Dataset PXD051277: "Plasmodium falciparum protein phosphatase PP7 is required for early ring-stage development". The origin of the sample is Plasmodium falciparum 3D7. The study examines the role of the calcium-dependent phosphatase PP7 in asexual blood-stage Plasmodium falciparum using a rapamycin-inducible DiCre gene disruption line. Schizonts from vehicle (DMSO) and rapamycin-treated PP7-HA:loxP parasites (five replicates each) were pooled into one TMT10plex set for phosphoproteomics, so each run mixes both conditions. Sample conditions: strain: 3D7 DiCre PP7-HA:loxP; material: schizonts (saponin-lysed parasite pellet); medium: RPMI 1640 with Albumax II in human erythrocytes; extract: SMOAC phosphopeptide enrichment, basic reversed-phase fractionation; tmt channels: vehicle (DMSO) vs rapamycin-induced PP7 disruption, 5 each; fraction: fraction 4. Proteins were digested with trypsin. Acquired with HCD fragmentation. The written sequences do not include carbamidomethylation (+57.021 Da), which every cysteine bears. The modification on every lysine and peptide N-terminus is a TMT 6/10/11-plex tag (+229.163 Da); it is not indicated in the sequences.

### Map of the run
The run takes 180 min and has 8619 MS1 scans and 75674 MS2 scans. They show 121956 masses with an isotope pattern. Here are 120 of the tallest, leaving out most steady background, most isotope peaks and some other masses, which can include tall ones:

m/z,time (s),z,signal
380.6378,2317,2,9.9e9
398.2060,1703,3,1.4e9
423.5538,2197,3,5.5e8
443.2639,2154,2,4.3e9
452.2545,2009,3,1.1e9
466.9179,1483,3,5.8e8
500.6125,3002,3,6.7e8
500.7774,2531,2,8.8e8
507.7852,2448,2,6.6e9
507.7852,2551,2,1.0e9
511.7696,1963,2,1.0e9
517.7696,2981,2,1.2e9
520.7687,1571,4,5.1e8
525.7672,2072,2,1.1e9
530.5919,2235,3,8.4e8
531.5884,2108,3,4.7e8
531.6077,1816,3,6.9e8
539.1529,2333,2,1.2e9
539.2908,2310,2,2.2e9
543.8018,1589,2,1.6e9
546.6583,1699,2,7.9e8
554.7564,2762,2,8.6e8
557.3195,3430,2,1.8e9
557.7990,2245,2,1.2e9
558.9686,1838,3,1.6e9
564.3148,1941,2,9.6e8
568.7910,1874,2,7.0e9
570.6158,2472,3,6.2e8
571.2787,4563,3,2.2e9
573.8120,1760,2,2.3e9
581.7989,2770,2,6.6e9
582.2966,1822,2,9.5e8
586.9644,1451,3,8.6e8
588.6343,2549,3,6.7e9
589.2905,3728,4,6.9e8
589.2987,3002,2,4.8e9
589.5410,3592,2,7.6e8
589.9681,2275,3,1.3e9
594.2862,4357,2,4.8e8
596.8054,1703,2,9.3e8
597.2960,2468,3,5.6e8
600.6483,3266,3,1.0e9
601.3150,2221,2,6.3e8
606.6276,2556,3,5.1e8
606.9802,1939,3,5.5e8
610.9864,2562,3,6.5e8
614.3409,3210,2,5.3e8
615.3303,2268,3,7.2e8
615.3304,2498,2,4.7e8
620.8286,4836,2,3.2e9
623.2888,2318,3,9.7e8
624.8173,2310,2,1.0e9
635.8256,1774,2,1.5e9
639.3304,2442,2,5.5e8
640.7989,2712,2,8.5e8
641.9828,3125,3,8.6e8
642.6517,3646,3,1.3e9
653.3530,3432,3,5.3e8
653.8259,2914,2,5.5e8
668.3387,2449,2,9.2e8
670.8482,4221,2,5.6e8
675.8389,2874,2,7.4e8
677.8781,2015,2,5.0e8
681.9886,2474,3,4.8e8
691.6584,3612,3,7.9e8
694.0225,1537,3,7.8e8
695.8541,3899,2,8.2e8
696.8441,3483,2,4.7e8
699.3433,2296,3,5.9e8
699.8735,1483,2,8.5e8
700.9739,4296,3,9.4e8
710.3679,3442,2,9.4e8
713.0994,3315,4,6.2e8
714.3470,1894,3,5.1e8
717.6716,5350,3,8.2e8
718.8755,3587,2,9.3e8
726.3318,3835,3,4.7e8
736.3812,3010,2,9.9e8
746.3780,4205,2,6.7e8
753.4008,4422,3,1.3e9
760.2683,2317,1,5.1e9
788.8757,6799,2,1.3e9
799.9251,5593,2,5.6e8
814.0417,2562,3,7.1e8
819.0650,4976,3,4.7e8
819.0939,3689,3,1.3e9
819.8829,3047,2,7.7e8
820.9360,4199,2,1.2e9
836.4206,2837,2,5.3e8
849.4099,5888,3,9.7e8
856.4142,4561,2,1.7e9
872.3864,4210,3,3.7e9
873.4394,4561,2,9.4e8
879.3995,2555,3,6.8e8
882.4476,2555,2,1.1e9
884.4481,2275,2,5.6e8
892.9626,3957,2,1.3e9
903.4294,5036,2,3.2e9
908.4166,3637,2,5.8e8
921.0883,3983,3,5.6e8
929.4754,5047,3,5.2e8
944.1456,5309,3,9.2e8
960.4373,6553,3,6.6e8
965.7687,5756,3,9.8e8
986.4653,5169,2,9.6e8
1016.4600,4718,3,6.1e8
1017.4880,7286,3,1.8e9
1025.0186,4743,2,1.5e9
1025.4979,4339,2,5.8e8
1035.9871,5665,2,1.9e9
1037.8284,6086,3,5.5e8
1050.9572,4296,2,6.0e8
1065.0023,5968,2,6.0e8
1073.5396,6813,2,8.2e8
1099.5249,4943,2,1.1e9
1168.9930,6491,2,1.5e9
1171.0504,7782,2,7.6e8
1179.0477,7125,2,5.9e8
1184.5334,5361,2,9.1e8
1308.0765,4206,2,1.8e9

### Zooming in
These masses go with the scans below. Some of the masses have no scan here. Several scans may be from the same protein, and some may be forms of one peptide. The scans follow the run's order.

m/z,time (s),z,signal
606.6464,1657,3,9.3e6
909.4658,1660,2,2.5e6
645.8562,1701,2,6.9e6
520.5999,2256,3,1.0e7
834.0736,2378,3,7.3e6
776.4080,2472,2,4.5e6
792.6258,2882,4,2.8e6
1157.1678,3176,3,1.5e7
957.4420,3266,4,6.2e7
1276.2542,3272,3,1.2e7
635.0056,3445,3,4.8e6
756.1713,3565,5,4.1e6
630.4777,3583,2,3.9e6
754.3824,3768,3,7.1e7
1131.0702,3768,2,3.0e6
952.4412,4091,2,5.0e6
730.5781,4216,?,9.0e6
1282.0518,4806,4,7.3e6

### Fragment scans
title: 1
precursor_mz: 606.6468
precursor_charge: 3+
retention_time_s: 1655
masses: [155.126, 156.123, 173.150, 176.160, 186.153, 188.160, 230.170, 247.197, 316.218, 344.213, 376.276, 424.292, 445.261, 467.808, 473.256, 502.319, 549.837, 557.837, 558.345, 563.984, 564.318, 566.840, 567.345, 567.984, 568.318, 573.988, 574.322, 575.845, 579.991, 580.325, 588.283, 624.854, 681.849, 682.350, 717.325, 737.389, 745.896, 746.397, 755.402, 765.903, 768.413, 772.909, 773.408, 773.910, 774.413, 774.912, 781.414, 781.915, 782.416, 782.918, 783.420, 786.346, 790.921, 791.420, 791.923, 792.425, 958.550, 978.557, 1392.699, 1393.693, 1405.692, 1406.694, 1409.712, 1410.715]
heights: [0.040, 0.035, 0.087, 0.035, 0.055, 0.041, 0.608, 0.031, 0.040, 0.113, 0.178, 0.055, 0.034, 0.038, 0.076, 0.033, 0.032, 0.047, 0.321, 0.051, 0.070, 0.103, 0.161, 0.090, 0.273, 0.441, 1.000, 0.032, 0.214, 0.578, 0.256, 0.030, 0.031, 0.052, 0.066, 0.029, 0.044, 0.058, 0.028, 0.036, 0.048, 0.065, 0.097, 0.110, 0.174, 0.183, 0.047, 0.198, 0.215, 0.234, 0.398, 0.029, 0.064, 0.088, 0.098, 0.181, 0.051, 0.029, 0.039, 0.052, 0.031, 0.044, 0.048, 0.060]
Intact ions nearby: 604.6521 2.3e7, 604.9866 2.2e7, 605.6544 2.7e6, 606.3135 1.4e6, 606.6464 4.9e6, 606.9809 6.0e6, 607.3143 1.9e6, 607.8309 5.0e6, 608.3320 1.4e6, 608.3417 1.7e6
Interpretation: NEDES[Phospho]SNKK
Estimated confidence: high, 90%
Close rivals: NEDESS[Phospho]NKK - very low, 5%
Protein: Translation initiation factor SUI1, putative (PF3D7_0813600, Q8IAX2)
Fragments explained for the first candidate: intact tag (230.170); a1 (316.218); b1 (344.213); y1 (376.276); y3++ (424.292); a2 (445.261); y4++ (467.808); b2 (473.256); y5-H3PO4++ (502.319); y6-H3PO4++ (566.840); precursor-H3PO4+++ (573.988); b3 (588.283); b4 (717.325); b5-H3PO4 (786.346)

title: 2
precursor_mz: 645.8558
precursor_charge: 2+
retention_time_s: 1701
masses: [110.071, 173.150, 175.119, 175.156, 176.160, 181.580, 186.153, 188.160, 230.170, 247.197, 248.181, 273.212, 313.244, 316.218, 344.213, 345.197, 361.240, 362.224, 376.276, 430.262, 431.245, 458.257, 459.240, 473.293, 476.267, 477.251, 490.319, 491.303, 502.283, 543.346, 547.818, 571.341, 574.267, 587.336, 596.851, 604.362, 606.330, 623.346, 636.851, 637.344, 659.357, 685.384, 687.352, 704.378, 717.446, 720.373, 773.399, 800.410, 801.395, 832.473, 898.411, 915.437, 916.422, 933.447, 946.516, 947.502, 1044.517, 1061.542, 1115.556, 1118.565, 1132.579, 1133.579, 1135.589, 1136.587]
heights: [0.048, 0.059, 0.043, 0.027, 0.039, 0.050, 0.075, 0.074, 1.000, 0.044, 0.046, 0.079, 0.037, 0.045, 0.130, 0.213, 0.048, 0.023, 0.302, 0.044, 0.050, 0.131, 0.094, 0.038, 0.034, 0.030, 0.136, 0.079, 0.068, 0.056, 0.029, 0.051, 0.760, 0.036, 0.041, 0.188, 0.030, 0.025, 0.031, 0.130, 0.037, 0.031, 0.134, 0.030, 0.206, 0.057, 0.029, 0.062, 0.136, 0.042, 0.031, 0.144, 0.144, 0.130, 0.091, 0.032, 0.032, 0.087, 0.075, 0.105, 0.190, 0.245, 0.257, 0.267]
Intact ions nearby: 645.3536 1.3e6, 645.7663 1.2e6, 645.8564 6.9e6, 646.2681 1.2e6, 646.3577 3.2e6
Interpretation: DNDINNK
Estimated confidence: moderate, 80%
Close rivals: DNDLNNK - very low, 15%
Protein: Translation initiation factor SUI1, putative (PF3D7_0813600, Q8IAX2)
Fragments explained for the first candidate: intact tag (230.170); b1 (345.197); y1 (376.276); a2 (431.245); b2 (459.240); y2-NH3 (473.293); y2 (490.319); b3 (574.267); y3-NH3 (587.336); y3 (604.362); precursor-H2O++ (636.851); precursor-NH3++ (637.344); a4 (659.357); b4 (687.352); y4 (717.446); a5 (773.399); b5 (801.395); y5 (832.473); b6-NH3 (898.411); b6 (915.437); y6 (946.516)

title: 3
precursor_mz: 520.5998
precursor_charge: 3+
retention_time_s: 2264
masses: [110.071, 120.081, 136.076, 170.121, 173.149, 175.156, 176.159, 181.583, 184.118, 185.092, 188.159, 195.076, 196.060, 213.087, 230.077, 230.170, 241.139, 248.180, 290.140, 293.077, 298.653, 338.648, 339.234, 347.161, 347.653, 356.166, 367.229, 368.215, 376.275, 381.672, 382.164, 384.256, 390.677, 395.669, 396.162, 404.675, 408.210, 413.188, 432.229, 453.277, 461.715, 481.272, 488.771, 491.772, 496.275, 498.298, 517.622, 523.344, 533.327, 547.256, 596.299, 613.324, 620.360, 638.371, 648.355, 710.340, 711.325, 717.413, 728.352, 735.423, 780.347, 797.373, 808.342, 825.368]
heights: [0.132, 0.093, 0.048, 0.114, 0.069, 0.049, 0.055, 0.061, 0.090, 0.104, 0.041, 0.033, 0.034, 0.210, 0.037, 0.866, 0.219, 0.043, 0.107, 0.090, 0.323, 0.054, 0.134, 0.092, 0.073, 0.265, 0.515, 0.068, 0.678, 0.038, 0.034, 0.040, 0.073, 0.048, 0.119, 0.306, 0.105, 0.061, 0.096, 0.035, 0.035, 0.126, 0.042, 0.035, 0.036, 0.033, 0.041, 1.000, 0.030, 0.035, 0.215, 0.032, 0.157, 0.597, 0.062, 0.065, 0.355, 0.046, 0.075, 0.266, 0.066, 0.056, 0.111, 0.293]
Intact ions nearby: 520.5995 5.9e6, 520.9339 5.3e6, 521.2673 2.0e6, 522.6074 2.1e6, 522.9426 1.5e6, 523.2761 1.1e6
Interpretation: HNDDNPDFK
Estimated confidence: very high, 99%
Close rivals: none in contention
Protein: Aminopeptidase P (APP, A0A144A2H0)
Peaks accounted for: Imm-H (110.071); Imm-F (120.081); b1++ (184.118); int. PD-CO (185.092); int. PD (213.087); int. ND (230.077); intact tag (230.170); b2++ (241.139); b3-NH3++ (290.140); b3++ (298.653); a1 (339.234); b4-H2O++ (347.161); b4-NH3++ (347.653); b4++ (356.166); b1 (367.229); y4++ (368.215); y1 (376.275); b5-NH3++ (404.675); b5++ (413.188); a2 (453.277); b6++ (461.715); b2 (481.272); y2 (523.344); b3 (596.299); y3-H2O (620.360); y3 (638.371); b4 (711.325); y4-H2O (717.413); y4 (735.423); a5 (797.373); b5-NH3 (808.342); b5 (825.368)

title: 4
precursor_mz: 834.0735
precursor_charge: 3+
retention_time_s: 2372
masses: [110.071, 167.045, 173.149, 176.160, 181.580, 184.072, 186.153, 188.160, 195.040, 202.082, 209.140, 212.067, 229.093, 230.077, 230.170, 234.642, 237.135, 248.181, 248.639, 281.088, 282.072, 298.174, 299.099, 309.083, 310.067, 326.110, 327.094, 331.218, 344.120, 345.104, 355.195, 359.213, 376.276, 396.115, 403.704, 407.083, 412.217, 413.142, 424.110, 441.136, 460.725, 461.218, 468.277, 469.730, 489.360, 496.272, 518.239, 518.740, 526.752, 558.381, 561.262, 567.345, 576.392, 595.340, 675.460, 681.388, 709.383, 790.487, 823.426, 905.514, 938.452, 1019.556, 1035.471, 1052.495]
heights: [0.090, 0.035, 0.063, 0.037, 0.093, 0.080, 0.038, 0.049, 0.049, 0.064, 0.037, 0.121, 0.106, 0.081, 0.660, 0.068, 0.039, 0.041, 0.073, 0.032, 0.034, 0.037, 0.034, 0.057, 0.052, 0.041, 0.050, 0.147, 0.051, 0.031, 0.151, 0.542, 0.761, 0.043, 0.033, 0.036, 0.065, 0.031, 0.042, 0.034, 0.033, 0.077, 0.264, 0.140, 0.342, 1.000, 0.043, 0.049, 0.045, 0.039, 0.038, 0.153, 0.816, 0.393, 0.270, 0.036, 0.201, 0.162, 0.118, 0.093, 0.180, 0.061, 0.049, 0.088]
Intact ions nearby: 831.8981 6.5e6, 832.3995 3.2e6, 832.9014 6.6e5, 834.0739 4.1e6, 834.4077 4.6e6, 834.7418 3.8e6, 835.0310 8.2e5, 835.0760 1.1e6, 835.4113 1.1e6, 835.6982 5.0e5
Interpretation: EHVNNDNSNNNNDDVSLK
Estimated confidence: very high, 99%
Close rivals: none in contention
Protein: Translation initiation factor SUI1, putative (PF3D7_0813600, Q8IAX2)
Peaks accounted for: Imm-H (110.071); int. NS-H2O (184.072); int. NS (202.082); int. HV-CO (209.140); int. NN (229.093); int. ND (230.077); intact tag (230.170); int. HV (237.135); b2++ (248.639); b3++ (298.174); a1 (331.218); int. NND (344.120); int. NDD (345.104); b4++ (355.195); b1 (359.213); y1 (376.276); b5-NH3++ (403.704); b5++ (412.217); b6-H2O++ (460.725); b6-NH3++ (461.218); a2 (468.277); b6++ (469.730); y2 (489.360); b2 (496.272); b7-NH3++ (518.239); b7-NH3++ iso1 (518.740); b7++ (526.752); y3-H2O (558.381); b8-H2O++ (561.262); a3 (567.345); y3 (576.392); b3 (595.340); y4 (675.460); a4 (681.388); b4 (709.383); y5 (790.487); b5 (823.426); y6 (905.514); b6 (938.452); y7 (1019.556); b7-NH3 (1035.471); b7 (1052.495)

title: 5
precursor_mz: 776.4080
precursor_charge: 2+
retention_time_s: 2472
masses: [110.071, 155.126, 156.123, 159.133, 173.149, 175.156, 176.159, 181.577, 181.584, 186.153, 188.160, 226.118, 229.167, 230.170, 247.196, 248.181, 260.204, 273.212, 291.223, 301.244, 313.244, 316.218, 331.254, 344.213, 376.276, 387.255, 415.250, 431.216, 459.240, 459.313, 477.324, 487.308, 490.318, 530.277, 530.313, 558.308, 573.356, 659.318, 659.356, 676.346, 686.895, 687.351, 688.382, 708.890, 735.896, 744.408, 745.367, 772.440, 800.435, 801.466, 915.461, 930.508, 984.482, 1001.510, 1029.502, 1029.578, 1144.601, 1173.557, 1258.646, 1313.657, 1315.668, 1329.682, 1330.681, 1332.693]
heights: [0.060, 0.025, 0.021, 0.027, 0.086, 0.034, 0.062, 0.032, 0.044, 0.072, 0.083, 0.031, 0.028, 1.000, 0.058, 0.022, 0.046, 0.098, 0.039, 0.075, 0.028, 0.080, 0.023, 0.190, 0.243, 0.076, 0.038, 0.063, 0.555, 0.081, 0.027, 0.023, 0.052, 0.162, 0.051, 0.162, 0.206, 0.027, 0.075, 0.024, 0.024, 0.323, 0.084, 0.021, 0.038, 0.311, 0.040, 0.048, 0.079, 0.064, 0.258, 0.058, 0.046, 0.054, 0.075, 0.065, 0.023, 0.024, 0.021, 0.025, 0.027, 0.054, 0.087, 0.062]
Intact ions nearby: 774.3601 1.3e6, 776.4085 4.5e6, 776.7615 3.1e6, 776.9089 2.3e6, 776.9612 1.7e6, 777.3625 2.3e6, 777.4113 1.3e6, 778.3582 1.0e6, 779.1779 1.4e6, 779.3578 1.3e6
Interpretation: NDVEIDNM[Oxidation]K
Estimated confidence: very high, 99%
Close rivals: none in contention
Protein: Aminopeptidase P (APP, A0A144A2H0)
Peaks accounted for: intact tag (230.170); a1 (316.218); b1 (344.213); y1 (376.276); b2 (459.240); y2-CH4SO (459.313); a3 (530.313); b3 (558.308); y3-CH4SO (573.356); a4 (659.356); b4 (687.351); y4-CH4SO (688.382); precursor-CH4SO++ (744.408); a5 (772.440); b5 (800.435); y5-CH4SO (801.466); b6 (915.461); y6-CH4SO (930.508); a7 (1001.510); b7 (1029.502); y7-CH4SO (1029.578); y8-CH4SO (1144.601)

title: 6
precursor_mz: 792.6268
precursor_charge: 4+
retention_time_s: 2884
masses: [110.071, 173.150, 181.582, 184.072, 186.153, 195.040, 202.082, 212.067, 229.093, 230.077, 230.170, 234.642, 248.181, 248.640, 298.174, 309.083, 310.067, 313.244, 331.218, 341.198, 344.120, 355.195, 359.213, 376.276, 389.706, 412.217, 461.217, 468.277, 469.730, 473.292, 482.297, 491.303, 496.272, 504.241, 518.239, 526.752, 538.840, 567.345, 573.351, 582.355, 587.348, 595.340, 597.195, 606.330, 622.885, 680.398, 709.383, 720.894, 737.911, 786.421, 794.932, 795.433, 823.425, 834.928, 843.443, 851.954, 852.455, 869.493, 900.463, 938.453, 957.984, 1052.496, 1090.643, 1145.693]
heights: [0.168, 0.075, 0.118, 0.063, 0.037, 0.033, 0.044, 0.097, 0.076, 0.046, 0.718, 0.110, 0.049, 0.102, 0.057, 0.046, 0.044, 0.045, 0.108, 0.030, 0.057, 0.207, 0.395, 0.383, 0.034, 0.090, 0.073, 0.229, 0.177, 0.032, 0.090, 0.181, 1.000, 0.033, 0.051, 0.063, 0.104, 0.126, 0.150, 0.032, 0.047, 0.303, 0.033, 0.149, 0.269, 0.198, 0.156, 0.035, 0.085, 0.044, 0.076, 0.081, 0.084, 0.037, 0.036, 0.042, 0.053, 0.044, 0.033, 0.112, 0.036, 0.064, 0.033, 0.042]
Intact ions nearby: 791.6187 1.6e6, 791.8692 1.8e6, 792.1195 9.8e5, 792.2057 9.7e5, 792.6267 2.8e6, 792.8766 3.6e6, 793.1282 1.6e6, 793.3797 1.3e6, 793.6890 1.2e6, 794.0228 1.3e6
Compared with scan 4, this peptide measures about 667.28 Da heavier. The peaks in common include scan 4's b4++, b5, b5++, b6, b6++, b7, b7++ and y1.
Interpretation: EHVNNDNSNNNNDDVS[Phospho]LKDDK
Estimated confidence: very high, 99%
Close rivals: none in contention
Protein: Translation initiation factor SUI1, putative (PF3D7_0813600, Q8IAX2)
Peaks accounted for: Imm-H (110.071); int. NS-H2O (184.072); int. NS (202.082); int. NN (229.093); int. ND (230.077); intact tag (230.170); b2++ (248.640); b3++ (298.174); a1 (331.218); int. NND (344.120); b4++ (355.195); b1 (359.213); y1 (376.276); b5++ (412.217); b6-NH3++ (461.217); a2 (468.277); b6++ (469.730); y2-H2O (473.292); y4++ (482.297); y2 (491.303); b2 (496.272); b7-NH3++ (518.239); b7++ (526.752); y5++ (538.840); a3 (567.345); y6-H3PO4++ (573.351); b3 (595.340); y3 (606.330); y7-H3PO4++ (622.885); y8-H3PO4++ (680.398); b4 (709.383); y9-H3PO4++ (737.911); y10-H3PO4++ (794.932); a5 (795.433); b5 (823.425); y11-H3PO4++ (851.954); y11-H3PO4++ iso1 (852.455); b6 (938.453); b7 (1052.496); y6-H3PO4 (1145.693)

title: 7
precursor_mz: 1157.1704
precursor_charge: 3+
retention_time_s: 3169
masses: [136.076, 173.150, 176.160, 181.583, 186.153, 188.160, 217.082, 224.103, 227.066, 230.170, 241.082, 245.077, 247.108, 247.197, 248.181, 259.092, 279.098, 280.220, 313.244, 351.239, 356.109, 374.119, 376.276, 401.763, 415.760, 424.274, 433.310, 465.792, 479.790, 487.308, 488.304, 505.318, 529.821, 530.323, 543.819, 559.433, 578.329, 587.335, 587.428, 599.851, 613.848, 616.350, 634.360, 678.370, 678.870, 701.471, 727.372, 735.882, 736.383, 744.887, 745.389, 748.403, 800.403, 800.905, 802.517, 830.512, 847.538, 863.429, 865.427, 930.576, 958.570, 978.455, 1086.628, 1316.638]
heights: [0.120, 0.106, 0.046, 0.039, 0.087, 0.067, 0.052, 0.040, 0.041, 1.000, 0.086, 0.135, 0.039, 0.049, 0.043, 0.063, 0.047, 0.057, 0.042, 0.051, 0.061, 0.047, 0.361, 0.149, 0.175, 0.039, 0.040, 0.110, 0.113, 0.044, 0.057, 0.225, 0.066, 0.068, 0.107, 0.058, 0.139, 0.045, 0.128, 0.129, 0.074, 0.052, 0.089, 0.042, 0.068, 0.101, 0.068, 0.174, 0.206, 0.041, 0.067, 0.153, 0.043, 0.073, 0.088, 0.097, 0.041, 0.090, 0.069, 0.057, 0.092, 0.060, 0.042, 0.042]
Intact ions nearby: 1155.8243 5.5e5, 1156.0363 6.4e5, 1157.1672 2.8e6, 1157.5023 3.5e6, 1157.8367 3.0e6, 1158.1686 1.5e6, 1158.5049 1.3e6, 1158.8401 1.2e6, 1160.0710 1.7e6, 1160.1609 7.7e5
Interpretation: KNEQQS[Phospho]AEDEEEYDEEDDNEEK
Estimated confidence: very high, 99%
Close rivals: none in contention
Protein: Translation initiation factor SUI1, putative (PF3D7_0813600, Q8IAX2)
Peaks accounted for: Imm-Y (136.076); int. ED-CO (217.082); int. ED-H2O (227.066); intact tag (230.170); int. EE-H2O (241.082); int. ED (245.077); int. EE (259.092); int. YD (279.098); b2++ (351.239); int. EDE-H2O (356.109); int. EDE (374.119); y1 (376.276); b3++ (415.760); b4++ (479.790); y2-H2O (487.308); y2 (505.318); b5++ (543.819); a1 (559.433); b6-H3PO4++ (578.329); b1 (587.428); b7-H3PO4++ (613.848); y3-H2O (616.350); y3 (634.360); b8-H3PO4++ (678.370); b8-H3PO4++ iso1 (678.870); b2 (701.471); b9-H3PO4++ (735.882); b9-H3PO4++ iso1 (736.383); y4 (748.403); b10-H3PO4++ (800.403); b10-H3PO4++ iso1 (800.905); a3 (802.517); b3 (830.512); y5 (863.429); a4 (930.576); b4 (958.570); y6 (978.455); b5 (1086.628)

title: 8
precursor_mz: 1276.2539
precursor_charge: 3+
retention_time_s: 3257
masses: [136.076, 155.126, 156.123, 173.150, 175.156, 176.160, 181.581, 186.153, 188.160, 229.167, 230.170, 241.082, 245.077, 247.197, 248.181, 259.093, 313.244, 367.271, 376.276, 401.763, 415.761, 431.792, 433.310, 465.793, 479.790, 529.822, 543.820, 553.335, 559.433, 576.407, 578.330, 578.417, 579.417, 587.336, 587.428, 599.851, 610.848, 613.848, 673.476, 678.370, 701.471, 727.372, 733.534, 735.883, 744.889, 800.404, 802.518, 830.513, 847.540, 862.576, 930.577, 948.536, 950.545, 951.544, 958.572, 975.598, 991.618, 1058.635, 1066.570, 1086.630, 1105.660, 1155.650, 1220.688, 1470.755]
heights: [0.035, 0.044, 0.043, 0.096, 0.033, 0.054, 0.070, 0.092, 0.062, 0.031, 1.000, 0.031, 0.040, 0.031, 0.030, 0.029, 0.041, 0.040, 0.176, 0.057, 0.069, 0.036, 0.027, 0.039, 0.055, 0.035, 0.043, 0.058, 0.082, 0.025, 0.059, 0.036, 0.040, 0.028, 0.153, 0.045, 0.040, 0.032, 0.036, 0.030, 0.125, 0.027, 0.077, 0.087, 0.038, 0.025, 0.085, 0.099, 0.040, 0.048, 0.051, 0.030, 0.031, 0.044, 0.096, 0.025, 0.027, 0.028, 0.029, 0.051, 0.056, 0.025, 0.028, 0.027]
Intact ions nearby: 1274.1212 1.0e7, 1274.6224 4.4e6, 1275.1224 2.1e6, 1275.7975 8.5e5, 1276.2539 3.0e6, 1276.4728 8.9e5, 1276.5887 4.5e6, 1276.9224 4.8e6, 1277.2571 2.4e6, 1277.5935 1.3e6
Compared with scan 7, the neutral mass is about 357.25 Da heavier. Shared peaks include that scan's b2, b3, b3++, b4, b4++, b5, b5++ and y1. Moved by the same mass: that scan's y2 to 862.576 (y3 here), y3 to 991.618 (y4 here), y4 to 1105.660 (y5 here), y5 to 1220.688 (y6 here).
Interpretation: KNEQQS[Phospho]AEDEEEYDEEDDNEEKK
Estimated confidence: very high, 99%
Close rivals: none in contention
Protein: Translation initiation factor SUI1, putative (PF3D7_0813600, Q8IAX2)
Peaks accounted for: Imm-Y (136.076); intact tag (230.170); int. EE-H2O (241.082); int. ED (245.077); int. EE (259.093); y2++ (367.271); y1 (376.276); b3++ (415.761); y3++ (431.792); b4++ (479.790); b5++ (543.820); y5++ (553.335); a1 (559.433); b6-H3PO4++ (578.330); b1 (587.428); y6++ (610.848); b7-H3PO4++ (613.848); a2 (673.476); b8-H3PO4++ (678.370); b2 (701.471); y2 (733.534); b9-H3PO4++ (735.883); b10-H3PO4++ (800.404); a3 (802.518); b3 (830.513); y3 (862.576); a4 (930.577); b4 (958.572); y4 (991.618); a5 (1058.635); b5 (1086.630); y5 (1105.660); b6-H3PO4 (1155.650); y6 (1220.688); b9-H3PO4 (1470.755)

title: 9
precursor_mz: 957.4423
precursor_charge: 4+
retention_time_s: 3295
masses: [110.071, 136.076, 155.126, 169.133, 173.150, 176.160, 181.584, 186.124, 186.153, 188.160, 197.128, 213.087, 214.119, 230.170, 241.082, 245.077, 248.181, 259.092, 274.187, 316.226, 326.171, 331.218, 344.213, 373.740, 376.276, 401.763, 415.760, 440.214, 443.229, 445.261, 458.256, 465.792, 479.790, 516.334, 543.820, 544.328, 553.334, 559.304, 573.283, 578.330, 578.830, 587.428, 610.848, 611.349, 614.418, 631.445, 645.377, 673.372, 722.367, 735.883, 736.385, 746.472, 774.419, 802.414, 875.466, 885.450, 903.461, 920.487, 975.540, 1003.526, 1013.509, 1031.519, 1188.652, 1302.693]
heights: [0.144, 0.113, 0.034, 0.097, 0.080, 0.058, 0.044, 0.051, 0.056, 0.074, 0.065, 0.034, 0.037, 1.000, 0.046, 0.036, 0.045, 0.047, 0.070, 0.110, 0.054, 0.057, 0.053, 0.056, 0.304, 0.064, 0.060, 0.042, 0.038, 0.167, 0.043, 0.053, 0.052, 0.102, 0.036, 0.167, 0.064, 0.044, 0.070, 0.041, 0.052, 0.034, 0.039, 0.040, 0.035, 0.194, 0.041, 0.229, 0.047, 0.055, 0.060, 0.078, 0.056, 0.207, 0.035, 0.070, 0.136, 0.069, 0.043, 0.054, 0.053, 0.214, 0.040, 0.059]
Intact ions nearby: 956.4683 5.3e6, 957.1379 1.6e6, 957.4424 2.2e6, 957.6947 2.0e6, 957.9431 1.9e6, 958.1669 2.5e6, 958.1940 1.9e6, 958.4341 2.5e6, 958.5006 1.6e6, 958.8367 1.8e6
Same neutral mass as scan 8, at another charge. Shared peaks include scan 8's b1, b3++, b4++, b5++, y1, y5++ and y6++.
Interpretation: KNEQQS[Phospho]AEDEEEYDEEDDNEEKK
Estimated confidence: high, 90%
Close rivals: none in contention
Protein: Translation initiation factor SUI1, putative (PF3D7_0813600, Q8IAX2)
Peaks accounted for: Imm-Y (136.076); intact tag (230.170); y1 (376.276); b3++ (415.760); b4++ (479.790); b5++ (543.820); y5-H2O++ (544.328); y5++ (553.334); b6-H3PO4++ (578.330); b6-H3PO4++ iso1 (578.830); b1 (587.428); y6++ (610.848); y6++ iso1 (611.349); b9-H3PO4++ (735.883); b9-H3PO4++ iso1 (736.385)
Probable second peptide in the scan: TNVEETQPVENVNNVNDDVRK, charge 3, m/z 957.83; its peaks: b2 (445.261); y3 (631.445); b4 (673.372); y4 (746.472); b5 (802.414); b6 (903.461); y6 (975.540); b7 (1031.519); y8 (1188.652); y9 (1302.693)

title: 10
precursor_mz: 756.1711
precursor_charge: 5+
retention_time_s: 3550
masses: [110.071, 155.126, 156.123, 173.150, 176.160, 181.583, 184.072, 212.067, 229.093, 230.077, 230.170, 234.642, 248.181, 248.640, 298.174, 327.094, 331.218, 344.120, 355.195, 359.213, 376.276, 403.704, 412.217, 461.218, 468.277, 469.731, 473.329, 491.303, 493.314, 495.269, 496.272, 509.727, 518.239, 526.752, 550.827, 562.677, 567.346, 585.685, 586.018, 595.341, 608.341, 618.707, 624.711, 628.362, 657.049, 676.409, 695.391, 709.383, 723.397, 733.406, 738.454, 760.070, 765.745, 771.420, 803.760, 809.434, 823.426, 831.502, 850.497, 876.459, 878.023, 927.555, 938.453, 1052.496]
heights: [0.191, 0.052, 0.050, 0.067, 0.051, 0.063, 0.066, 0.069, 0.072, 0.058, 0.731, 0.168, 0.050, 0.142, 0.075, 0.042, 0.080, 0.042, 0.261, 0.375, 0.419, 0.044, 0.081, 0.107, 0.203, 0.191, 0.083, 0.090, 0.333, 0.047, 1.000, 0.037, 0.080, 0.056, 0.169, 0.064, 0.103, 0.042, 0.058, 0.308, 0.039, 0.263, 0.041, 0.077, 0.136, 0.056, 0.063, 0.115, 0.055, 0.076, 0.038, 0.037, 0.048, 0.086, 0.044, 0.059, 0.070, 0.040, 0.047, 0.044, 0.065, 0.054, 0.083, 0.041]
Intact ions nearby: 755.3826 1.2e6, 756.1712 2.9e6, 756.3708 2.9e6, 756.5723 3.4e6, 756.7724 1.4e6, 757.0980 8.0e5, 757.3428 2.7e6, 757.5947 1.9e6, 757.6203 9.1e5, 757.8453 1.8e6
Relative to scan 6, this peptide measures about 609.34 Da heavier. Recurring here: scan 6's b5, b5++, b6, b6++, b7, b7++, y1 and y2.
Interpretation: EHVNNDNSNNNNDDVS[Phospho]LKDDKHDK
Estimated confidence: very high, 98%
Close rivals: none in contention
Protein: Translation initiation factor SUI1, putative (PF3D7_0813600, Q8IAX2)
Peaks accounted for: Imm-H (110.071); int. NN (229.093); int. ND (230.077); intact tag (230.170); b2++ (248.640); b3++ (298.174); a1 (331.218); int. NND (344.120); b4++ (355.195); b1 (359.213); y1 (376.276); b5-NH3++ (403.704); b5++ (412.217); b6-NH3++ (461.218); a2 (468.277); b6++ (469.731); y2 (491.303); y4++ (493.314); b2 (496.272); b7-NH3++ (518.239); b7++ (526.752); y5++ (550.827); y8+++ (562.677); a3 (567.346); b3 (595.341); y6++ (608.341); y3 (628.362); b4 (709.383); b5 (823.426); y9-H3PO4++ (878.023); y10-H3PO4++ (927.555); b6 (938.453); b7 (1052.496)

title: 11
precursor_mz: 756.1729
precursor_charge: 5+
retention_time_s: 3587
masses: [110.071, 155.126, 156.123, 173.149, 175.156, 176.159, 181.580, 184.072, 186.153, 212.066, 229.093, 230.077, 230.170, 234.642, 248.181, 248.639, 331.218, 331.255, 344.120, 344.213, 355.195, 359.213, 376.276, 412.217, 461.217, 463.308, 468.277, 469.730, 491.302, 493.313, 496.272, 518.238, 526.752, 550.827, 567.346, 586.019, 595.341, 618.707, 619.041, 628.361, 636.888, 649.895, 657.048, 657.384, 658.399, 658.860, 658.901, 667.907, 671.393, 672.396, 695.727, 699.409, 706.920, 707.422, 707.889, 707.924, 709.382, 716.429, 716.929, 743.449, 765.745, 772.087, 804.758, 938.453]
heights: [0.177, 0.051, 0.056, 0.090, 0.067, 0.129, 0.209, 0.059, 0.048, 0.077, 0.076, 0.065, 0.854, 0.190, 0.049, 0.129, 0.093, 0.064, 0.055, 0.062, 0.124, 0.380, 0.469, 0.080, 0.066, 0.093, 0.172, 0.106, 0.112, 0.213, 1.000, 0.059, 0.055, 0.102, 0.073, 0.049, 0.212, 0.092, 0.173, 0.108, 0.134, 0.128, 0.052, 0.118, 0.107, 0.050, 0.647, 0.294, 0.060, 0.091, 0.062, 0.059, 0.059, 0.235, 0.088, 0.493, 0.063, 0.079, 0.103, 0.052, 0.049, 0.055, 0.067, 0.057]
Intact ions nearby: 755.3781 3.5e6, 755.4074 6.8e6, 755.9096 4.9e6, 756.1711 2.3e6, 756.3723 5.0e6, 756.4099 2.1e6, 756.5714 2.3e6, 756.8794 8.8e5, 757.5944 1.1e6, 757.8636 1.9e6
The same precursor as scan 10. Shared peaks include scan 10's b6, b6++, b7++, y1, y2, y3, y4++ and y5++.
Interpretation: EHVNNDNSNNNNDDVS[Phospho]LKDDKHDK
Estimated confidence: low, 50%
Close rivals: EHVNNDNS[Phospho]NNNNDDVSLKDDKHDK - low, 50%
Protein: Translation initiation factor SUI1, putative (PF3D7_0813600, Q8IAX2)
Fragments explained for the first candidate: Imm-H (110.071); int. NN (229.093); int. ND (230.077); intact tag (230.170); b2++ (248.639); a1 (331.218); int. NND (344.120); b4++ (355.195); b1 (359.213); y1 (376.276); b5++ (412.217); b6-NH3++ (461.217); a2 (468.277); b6++ (469.730); y2 (491.302); y4++ (493.313); b2 (496.272); b7-NH3++ (518.238); b7++ (526.752); y5++ (550.827); a3 (567.346); b3 (595.341); y3 (628.361); b4 (709.382); b6 (938.453)

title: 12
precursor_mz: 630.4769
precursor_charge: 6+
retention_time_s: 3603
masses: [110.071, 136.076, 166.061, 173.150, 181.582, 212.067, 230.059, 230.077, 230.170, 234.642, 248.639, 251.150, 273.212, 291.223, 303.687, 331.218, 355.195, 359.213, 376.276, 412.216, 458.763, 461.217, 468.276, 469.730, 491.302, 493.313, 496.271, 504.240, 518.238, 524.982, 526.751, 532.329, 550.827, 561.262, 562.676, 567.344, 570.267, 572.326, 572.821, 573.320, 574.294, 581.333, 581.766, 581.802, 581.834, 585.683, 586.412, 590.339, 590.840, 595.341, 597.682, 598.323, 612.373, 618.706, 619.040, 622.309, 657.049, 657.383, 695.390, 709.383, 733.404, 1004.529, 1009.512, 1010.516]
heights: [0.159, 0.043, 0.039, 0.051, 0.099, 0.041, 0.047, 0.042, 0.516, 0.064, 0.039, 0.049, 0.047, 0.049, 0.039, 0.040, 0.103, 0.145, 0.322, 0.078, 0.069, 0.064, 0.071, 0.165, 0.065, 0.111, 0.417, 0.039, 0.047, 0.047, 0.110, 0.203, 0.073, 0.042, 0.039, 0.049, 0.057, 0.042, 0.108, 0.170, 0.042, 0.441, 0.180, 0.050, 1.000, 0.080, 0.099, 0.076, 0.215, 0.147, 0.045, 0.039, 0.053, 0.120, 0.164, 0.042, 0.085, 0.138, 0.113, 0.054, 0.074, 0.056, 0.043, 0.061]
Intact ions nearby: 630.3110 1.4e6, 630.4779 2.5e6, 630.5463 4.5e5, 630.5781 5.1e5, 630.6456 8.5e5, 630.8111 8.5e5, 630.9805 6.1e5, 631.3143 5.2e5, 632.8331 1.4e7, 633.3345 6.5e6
Interpretation: EHVNNDNSNNNNDDVS[Phospho]LKDDKHDK selected as M+1
Estimated confidence: low, 45%
Close rivals: EHVNNDNS[Phospho]NNNNDDVSLKDDKHDK selected as M+1 - low, 40%
Protein: Translation initiation factor SUI1, putative (PF3D7_0813600, Q8IAX2)
Fragments explained for the first candidate: Imm-H (110.071); intact tag (230.170); b2++ (248.639); a1 (331.218); b4++ (355.195); b1 (359.213); y1 (376.276); b5++ (412.216); b6-NH3++ (461.217); a2 (468.276); b6++ (469.730); y2 (491.302); y4++ (493.313); b2 (496.271); b7-NH3++ (518.238); y7+++ (524.982); b7++ (526.751); y5++ (550.827); b8-H2O++ (561.262); y8+++ (562.676); a3 (567.344); b8++ (570.267); b3 (595.341); b4 (709.383)

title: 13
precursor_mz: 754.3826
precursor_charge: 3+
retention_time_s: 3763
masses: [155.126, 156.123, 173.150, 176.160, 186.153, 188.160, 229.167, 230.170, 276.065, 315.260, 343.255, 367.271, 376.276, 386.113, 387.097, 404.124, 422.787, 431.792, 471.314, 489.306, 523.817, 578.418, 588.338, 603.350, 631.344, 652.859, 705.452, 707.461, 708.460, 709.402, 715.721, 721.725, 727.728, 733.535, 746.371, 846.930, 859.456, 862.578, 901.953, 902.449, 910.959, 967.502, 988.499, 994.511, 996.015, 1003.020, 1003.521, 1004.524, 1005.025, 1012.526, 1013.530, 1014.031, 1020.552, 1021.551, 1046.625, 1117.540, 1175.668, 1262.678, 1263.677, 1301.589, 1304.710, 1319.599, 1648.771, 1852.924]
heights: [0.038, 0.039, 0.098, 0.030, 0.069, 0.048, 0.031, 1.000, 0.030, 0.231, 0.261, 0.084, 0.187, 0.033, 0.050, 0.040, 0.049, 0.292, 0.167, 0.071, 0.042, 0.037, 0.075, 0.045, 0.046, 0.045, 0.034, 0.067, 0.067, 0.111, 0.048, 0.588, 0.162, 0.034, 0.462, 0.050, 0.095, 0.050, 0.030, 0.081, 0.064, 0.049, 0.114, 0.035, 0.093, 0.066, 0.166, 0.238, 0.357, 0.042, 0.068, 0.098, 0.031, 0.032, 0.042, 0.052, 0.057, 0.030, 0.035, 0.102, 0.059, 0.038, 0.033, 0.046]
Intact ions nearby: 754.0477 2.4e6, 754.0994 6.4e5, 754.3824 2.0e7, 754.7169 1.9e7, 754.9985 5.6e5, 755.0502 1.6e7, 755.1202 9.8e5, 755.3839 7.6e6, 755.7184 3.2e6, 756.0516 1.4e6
Interpretation: IQCDIEES[Phospho]DEKK
Estimated confidence: very high, 99%
Close rivals: none in contention
Protein: Translation initiation factor SUI1, putative (PF3D7_0813600, Q8IAX2)
Peaks accounted for: intact tag (230.170); int. CD (276.065); a1 (315.260); b1 (343.255); y2++ (367.271); y1 (376.276); int. QCD (404.124); y3-H2O++ (422.787); y3++ (431.792); b2 (471.314); y4++ (489.306); y5-H3PO4++ (523.817); y6-H3PO4++ (588.338); a3 (603.350); b3 (631.344); y7-H3PO4++ (652.859); y8-H3PO4++ (709.402); precursor-H3PO4+++ (721.725); y2 (733.535); b4 (746.371); y10-H3PO4++ (846.930); b5 (859.456); y3 (862.578); y11-H3PO4++ (910.959); b6 (988.499); y5-H3PO4 (1046.625); b7 (1117.540); y6-H3PO4 (1175.668); b9-H3PO4 (1301.589); y7-H3PO4 (1304.710)

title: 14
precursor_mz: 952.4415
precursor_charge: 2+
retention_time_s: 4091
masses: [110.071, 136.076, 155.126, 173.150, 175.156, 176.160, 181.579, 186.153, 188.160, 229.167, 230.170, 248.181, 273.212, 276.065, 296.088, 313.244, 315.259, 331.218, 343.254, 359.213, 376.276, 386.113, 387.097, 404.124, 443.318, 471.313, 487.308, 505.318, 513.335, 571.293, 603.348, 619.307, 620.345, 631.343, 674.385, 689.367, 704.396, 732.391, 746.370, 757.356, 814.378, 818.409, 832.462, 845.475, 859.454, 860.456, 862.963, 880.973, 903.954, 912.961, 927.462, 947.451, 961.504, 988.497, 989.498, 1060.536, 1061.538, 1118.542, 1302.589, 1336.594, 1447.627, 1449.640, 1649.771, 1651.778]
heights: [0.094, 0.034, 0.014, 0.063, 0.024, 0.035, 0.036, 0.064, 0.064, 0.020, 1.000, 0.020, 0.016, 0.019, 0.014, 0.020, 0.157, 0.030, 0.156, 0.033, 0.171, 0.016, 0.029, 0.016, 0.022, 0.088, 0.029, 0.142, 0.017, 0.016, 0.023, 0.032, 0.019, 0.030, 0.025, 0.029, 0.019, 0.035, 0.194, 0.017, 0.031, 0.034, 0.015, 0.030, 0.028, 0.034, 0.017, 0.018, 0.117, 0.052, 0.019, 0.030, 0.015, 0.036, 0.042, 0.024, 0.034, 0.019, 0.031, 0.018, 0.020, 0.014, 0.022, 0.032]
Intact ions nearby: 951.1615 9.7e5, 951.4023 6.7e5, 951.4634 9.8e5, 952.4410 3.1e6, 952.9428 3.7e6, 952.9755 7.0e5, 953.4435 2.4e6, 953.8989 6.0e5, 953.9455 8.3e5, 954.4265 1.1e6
Compared with scan 13, this peptide measures about 357.26 Da lighter. Recurring here: scan 13's b1, b2, b3, b4, b5, b6 and y1. Moved by the same mass: scan 13's y3 to 505.318 (y2 here).
Interpretation: IQCDIEES[Phospho]DEK
Estimated confidence: very high, 99%
Close rivals: none in contention
Protein: Translation initiation factor SUI1, putative (PF3D7_0813600, Q8IAX2)
Peaks accounted for: intact tag (230.170); a1 (315.259); b1 (343.254); y1 (376.276); int. QCD (404.124); a2 (443.318); b2 (471.313); y2-H2O (487.308); y2 (505.318); a3 (603.348); y3 (620.345); b3 (631.343); y4-H3PO4 (689.367); b4 (746.370); y5-H3PO4 (818.409); b5 (859.454); y6-H3PO4 (947.451); b6 (988.497); b6 iso1 (989.498); y7-H3PO4 (1060.536)

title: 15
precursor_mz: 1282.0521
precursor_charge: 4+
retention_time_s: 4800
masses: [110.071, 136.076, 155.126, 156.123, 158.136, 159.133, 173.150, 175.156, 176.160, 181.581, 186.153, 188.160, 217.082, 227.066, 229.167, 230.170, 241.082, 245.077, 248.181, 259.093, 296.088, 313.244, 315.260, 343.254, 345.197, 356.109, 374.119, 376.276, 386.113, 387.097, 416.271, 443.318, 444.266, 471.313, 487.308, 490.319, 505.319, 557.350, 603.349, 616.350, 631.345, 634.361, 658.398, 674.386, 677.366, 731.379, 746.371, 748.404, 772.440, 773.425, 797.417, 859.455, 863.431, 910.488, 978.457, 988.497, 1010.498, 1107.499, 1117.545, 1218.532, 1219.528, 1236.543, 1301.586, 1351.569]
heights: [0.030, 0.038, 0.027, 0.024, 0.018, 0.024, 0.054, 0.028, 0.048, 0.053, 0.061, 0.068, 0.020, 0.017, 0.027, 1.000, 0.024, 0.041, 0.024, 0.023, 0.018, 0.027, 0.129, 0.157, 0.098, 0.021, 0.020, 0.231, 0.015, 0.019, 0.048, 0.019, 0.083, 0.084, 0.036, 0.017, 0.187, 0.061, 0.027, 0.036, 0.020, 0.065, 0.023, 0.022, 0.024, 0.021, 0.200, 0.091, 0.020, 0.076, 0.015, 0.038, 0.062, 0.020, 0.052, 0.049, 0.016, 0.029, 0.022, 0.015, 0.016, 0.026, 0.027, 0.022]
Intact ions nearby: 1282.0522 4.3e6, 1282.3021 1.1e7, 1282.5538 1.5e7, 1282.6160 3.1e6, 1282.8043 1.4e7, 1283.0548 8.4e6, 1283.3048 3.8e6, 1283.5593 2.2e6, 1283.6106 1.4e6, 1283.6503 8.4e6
Compared with scan 7, the neutral mass is about 1655.69 Da heavier. Shared peaks include scan 7's y1, y2, y3, y4, y5 and y6.
Interpretation: IQCDIEES[Phospho]DEKKNEQQS[Phospho]AEDEEEYDEEDDNEEK
Estimated confidence: low, 60%
Close rivals: IQCDIEES[Phospho]DEKKNEQQSAEDEEEY[Phospho]DEEDDNEEK - very low, 25%; IQCDIEESDEKKNEQQS[Phospho]AEDEEEY[Phospho]DEEDDNEEK - very low, 15%
Protein: Translation initiation factor SUI1, putative (PF3D7_0813600, Q8IAX2)
Fragments explained for the first candidate: Imm-Y (136.076); int. DE-CO (217.082); int. DE-H2O (227.066); intact tag (230.170); int. EE-H2O (241.082); int. DE (245.077); int. EE (259.093); a1 (315.260); b1 (343.254); int. EDE-H2O (356.109); int. EDE (374.119); y1 (376.276); a2 (443.318); b2 (471.313); y2-H2O (487.308); y2 (505.319); a3 (603.349); y3-H2O (616.350); b3 (631.345); y3 (634.361); y4-NH3 (731.379); b4 (746.371); y4 (748.404); b5 (859.455); y5 (863.431); y6 (978.457); b6 (988.497); y7 (1107.499); b7 (1117.545); y8-H2O (1218.532); y8-H2O iso1 (1219.528); y8 (1236.543); b9-H3PO4 (1301.586); y9 (1351.569)

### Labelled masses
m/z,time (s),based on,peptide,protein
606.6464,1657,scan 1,NEDES[Phospho]SNKK (site uncertain),"Translation initiation factor SUI1, putative (Q8IAX2)"
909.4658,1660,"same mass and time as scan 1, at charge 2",NEDES[Phospho]SNKK (site uncertain),"Translation initiation factor SUI1, putative (Q8IAX2)"
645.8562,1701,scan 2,DNDINNK (I or L uncertain),"Translation initiation factor SUI1, putative (Q8IAX2)"
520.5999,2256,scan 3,HNDDNPDFK,APP
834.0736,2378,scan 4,EHVNNDNSNNNNDDVSLK,"Translation initiation factor SUI1, putative (Q8IAX2)"
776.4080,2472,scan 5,NDVEIDNM[Oxidation]K,APP
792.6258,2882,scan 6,EHVNNDNSNNNNDDVS[Phospho]LKDDK,"Translation initiation factor SUI1, putative (Q8IAX2)"
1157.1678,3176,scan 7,KNEQQS[Phospho]AEDEEEYDEEDDNEEK,"Translation initiation factor SUI1, putative (Q8IAX2)"
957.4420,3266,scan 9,KNEQQS[Phospho]AEDEEEYDEEDDNEEKK,"Translation initiation factor SUI1, putative (Q8IAX2)"
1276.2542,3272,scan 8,KNEQQS[Phospho]AEDEEEYDEEDDNEEKK,"Translation initiation factor SUI1, putative (Q8IAX2)"
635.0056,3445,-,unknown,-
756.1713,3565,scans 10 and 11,EHVNNDNSNNNNDDVS[Phospho]LKDDKHDK,"Translation initiation factor SUI1, putative (Q8IAX2)"
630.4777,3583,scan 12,EHVNNDNSNNNNDDVS[Phospho]LKDDKHDK selected as M+1 (site uncertain),"Translation initiation factor SUI1, putative (Q8IAX2)"
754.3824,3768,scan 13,IQCDIEES[Phospho]DEKK,"Translation initiation factor SUI1, putative (Q8IAX2)"
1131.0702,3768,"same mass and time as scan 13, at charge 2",IQCDIEES[Phospho]DEKK,"Translation initiation factor SUI1, putative (Q8IAX2)"
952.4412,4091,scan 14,IQCDIEES[Phospho]DEK,"Translation initiation factor SUI1, putative (Q8IAX2)"
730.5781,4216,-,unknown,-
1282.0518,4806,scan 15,IQCDIEES[Phospho]DEKKNEQQS[Phospho]AEDEEEYDEEDDNEEK (site uncertain),"Translation initiation factor SUI1, putative (Q8IAX2)"

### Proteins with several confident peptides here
- Scans 1, 2, 4, 6, 7, 8, 9, 10, 11, 12, 13, 14 and 15: 10 peptides of Translation initiation factor SUI1, putative (PF3D7_0813600, Q8IAX2). These scans cover residues 13-46 and 81-120 of its 268 residues.
- Scans 3 and 5: 2 peptides of Aminopeptidase P (APP, A0A144A2H0). These scans cover residues 430-438 and 476-484 of its 777 residues.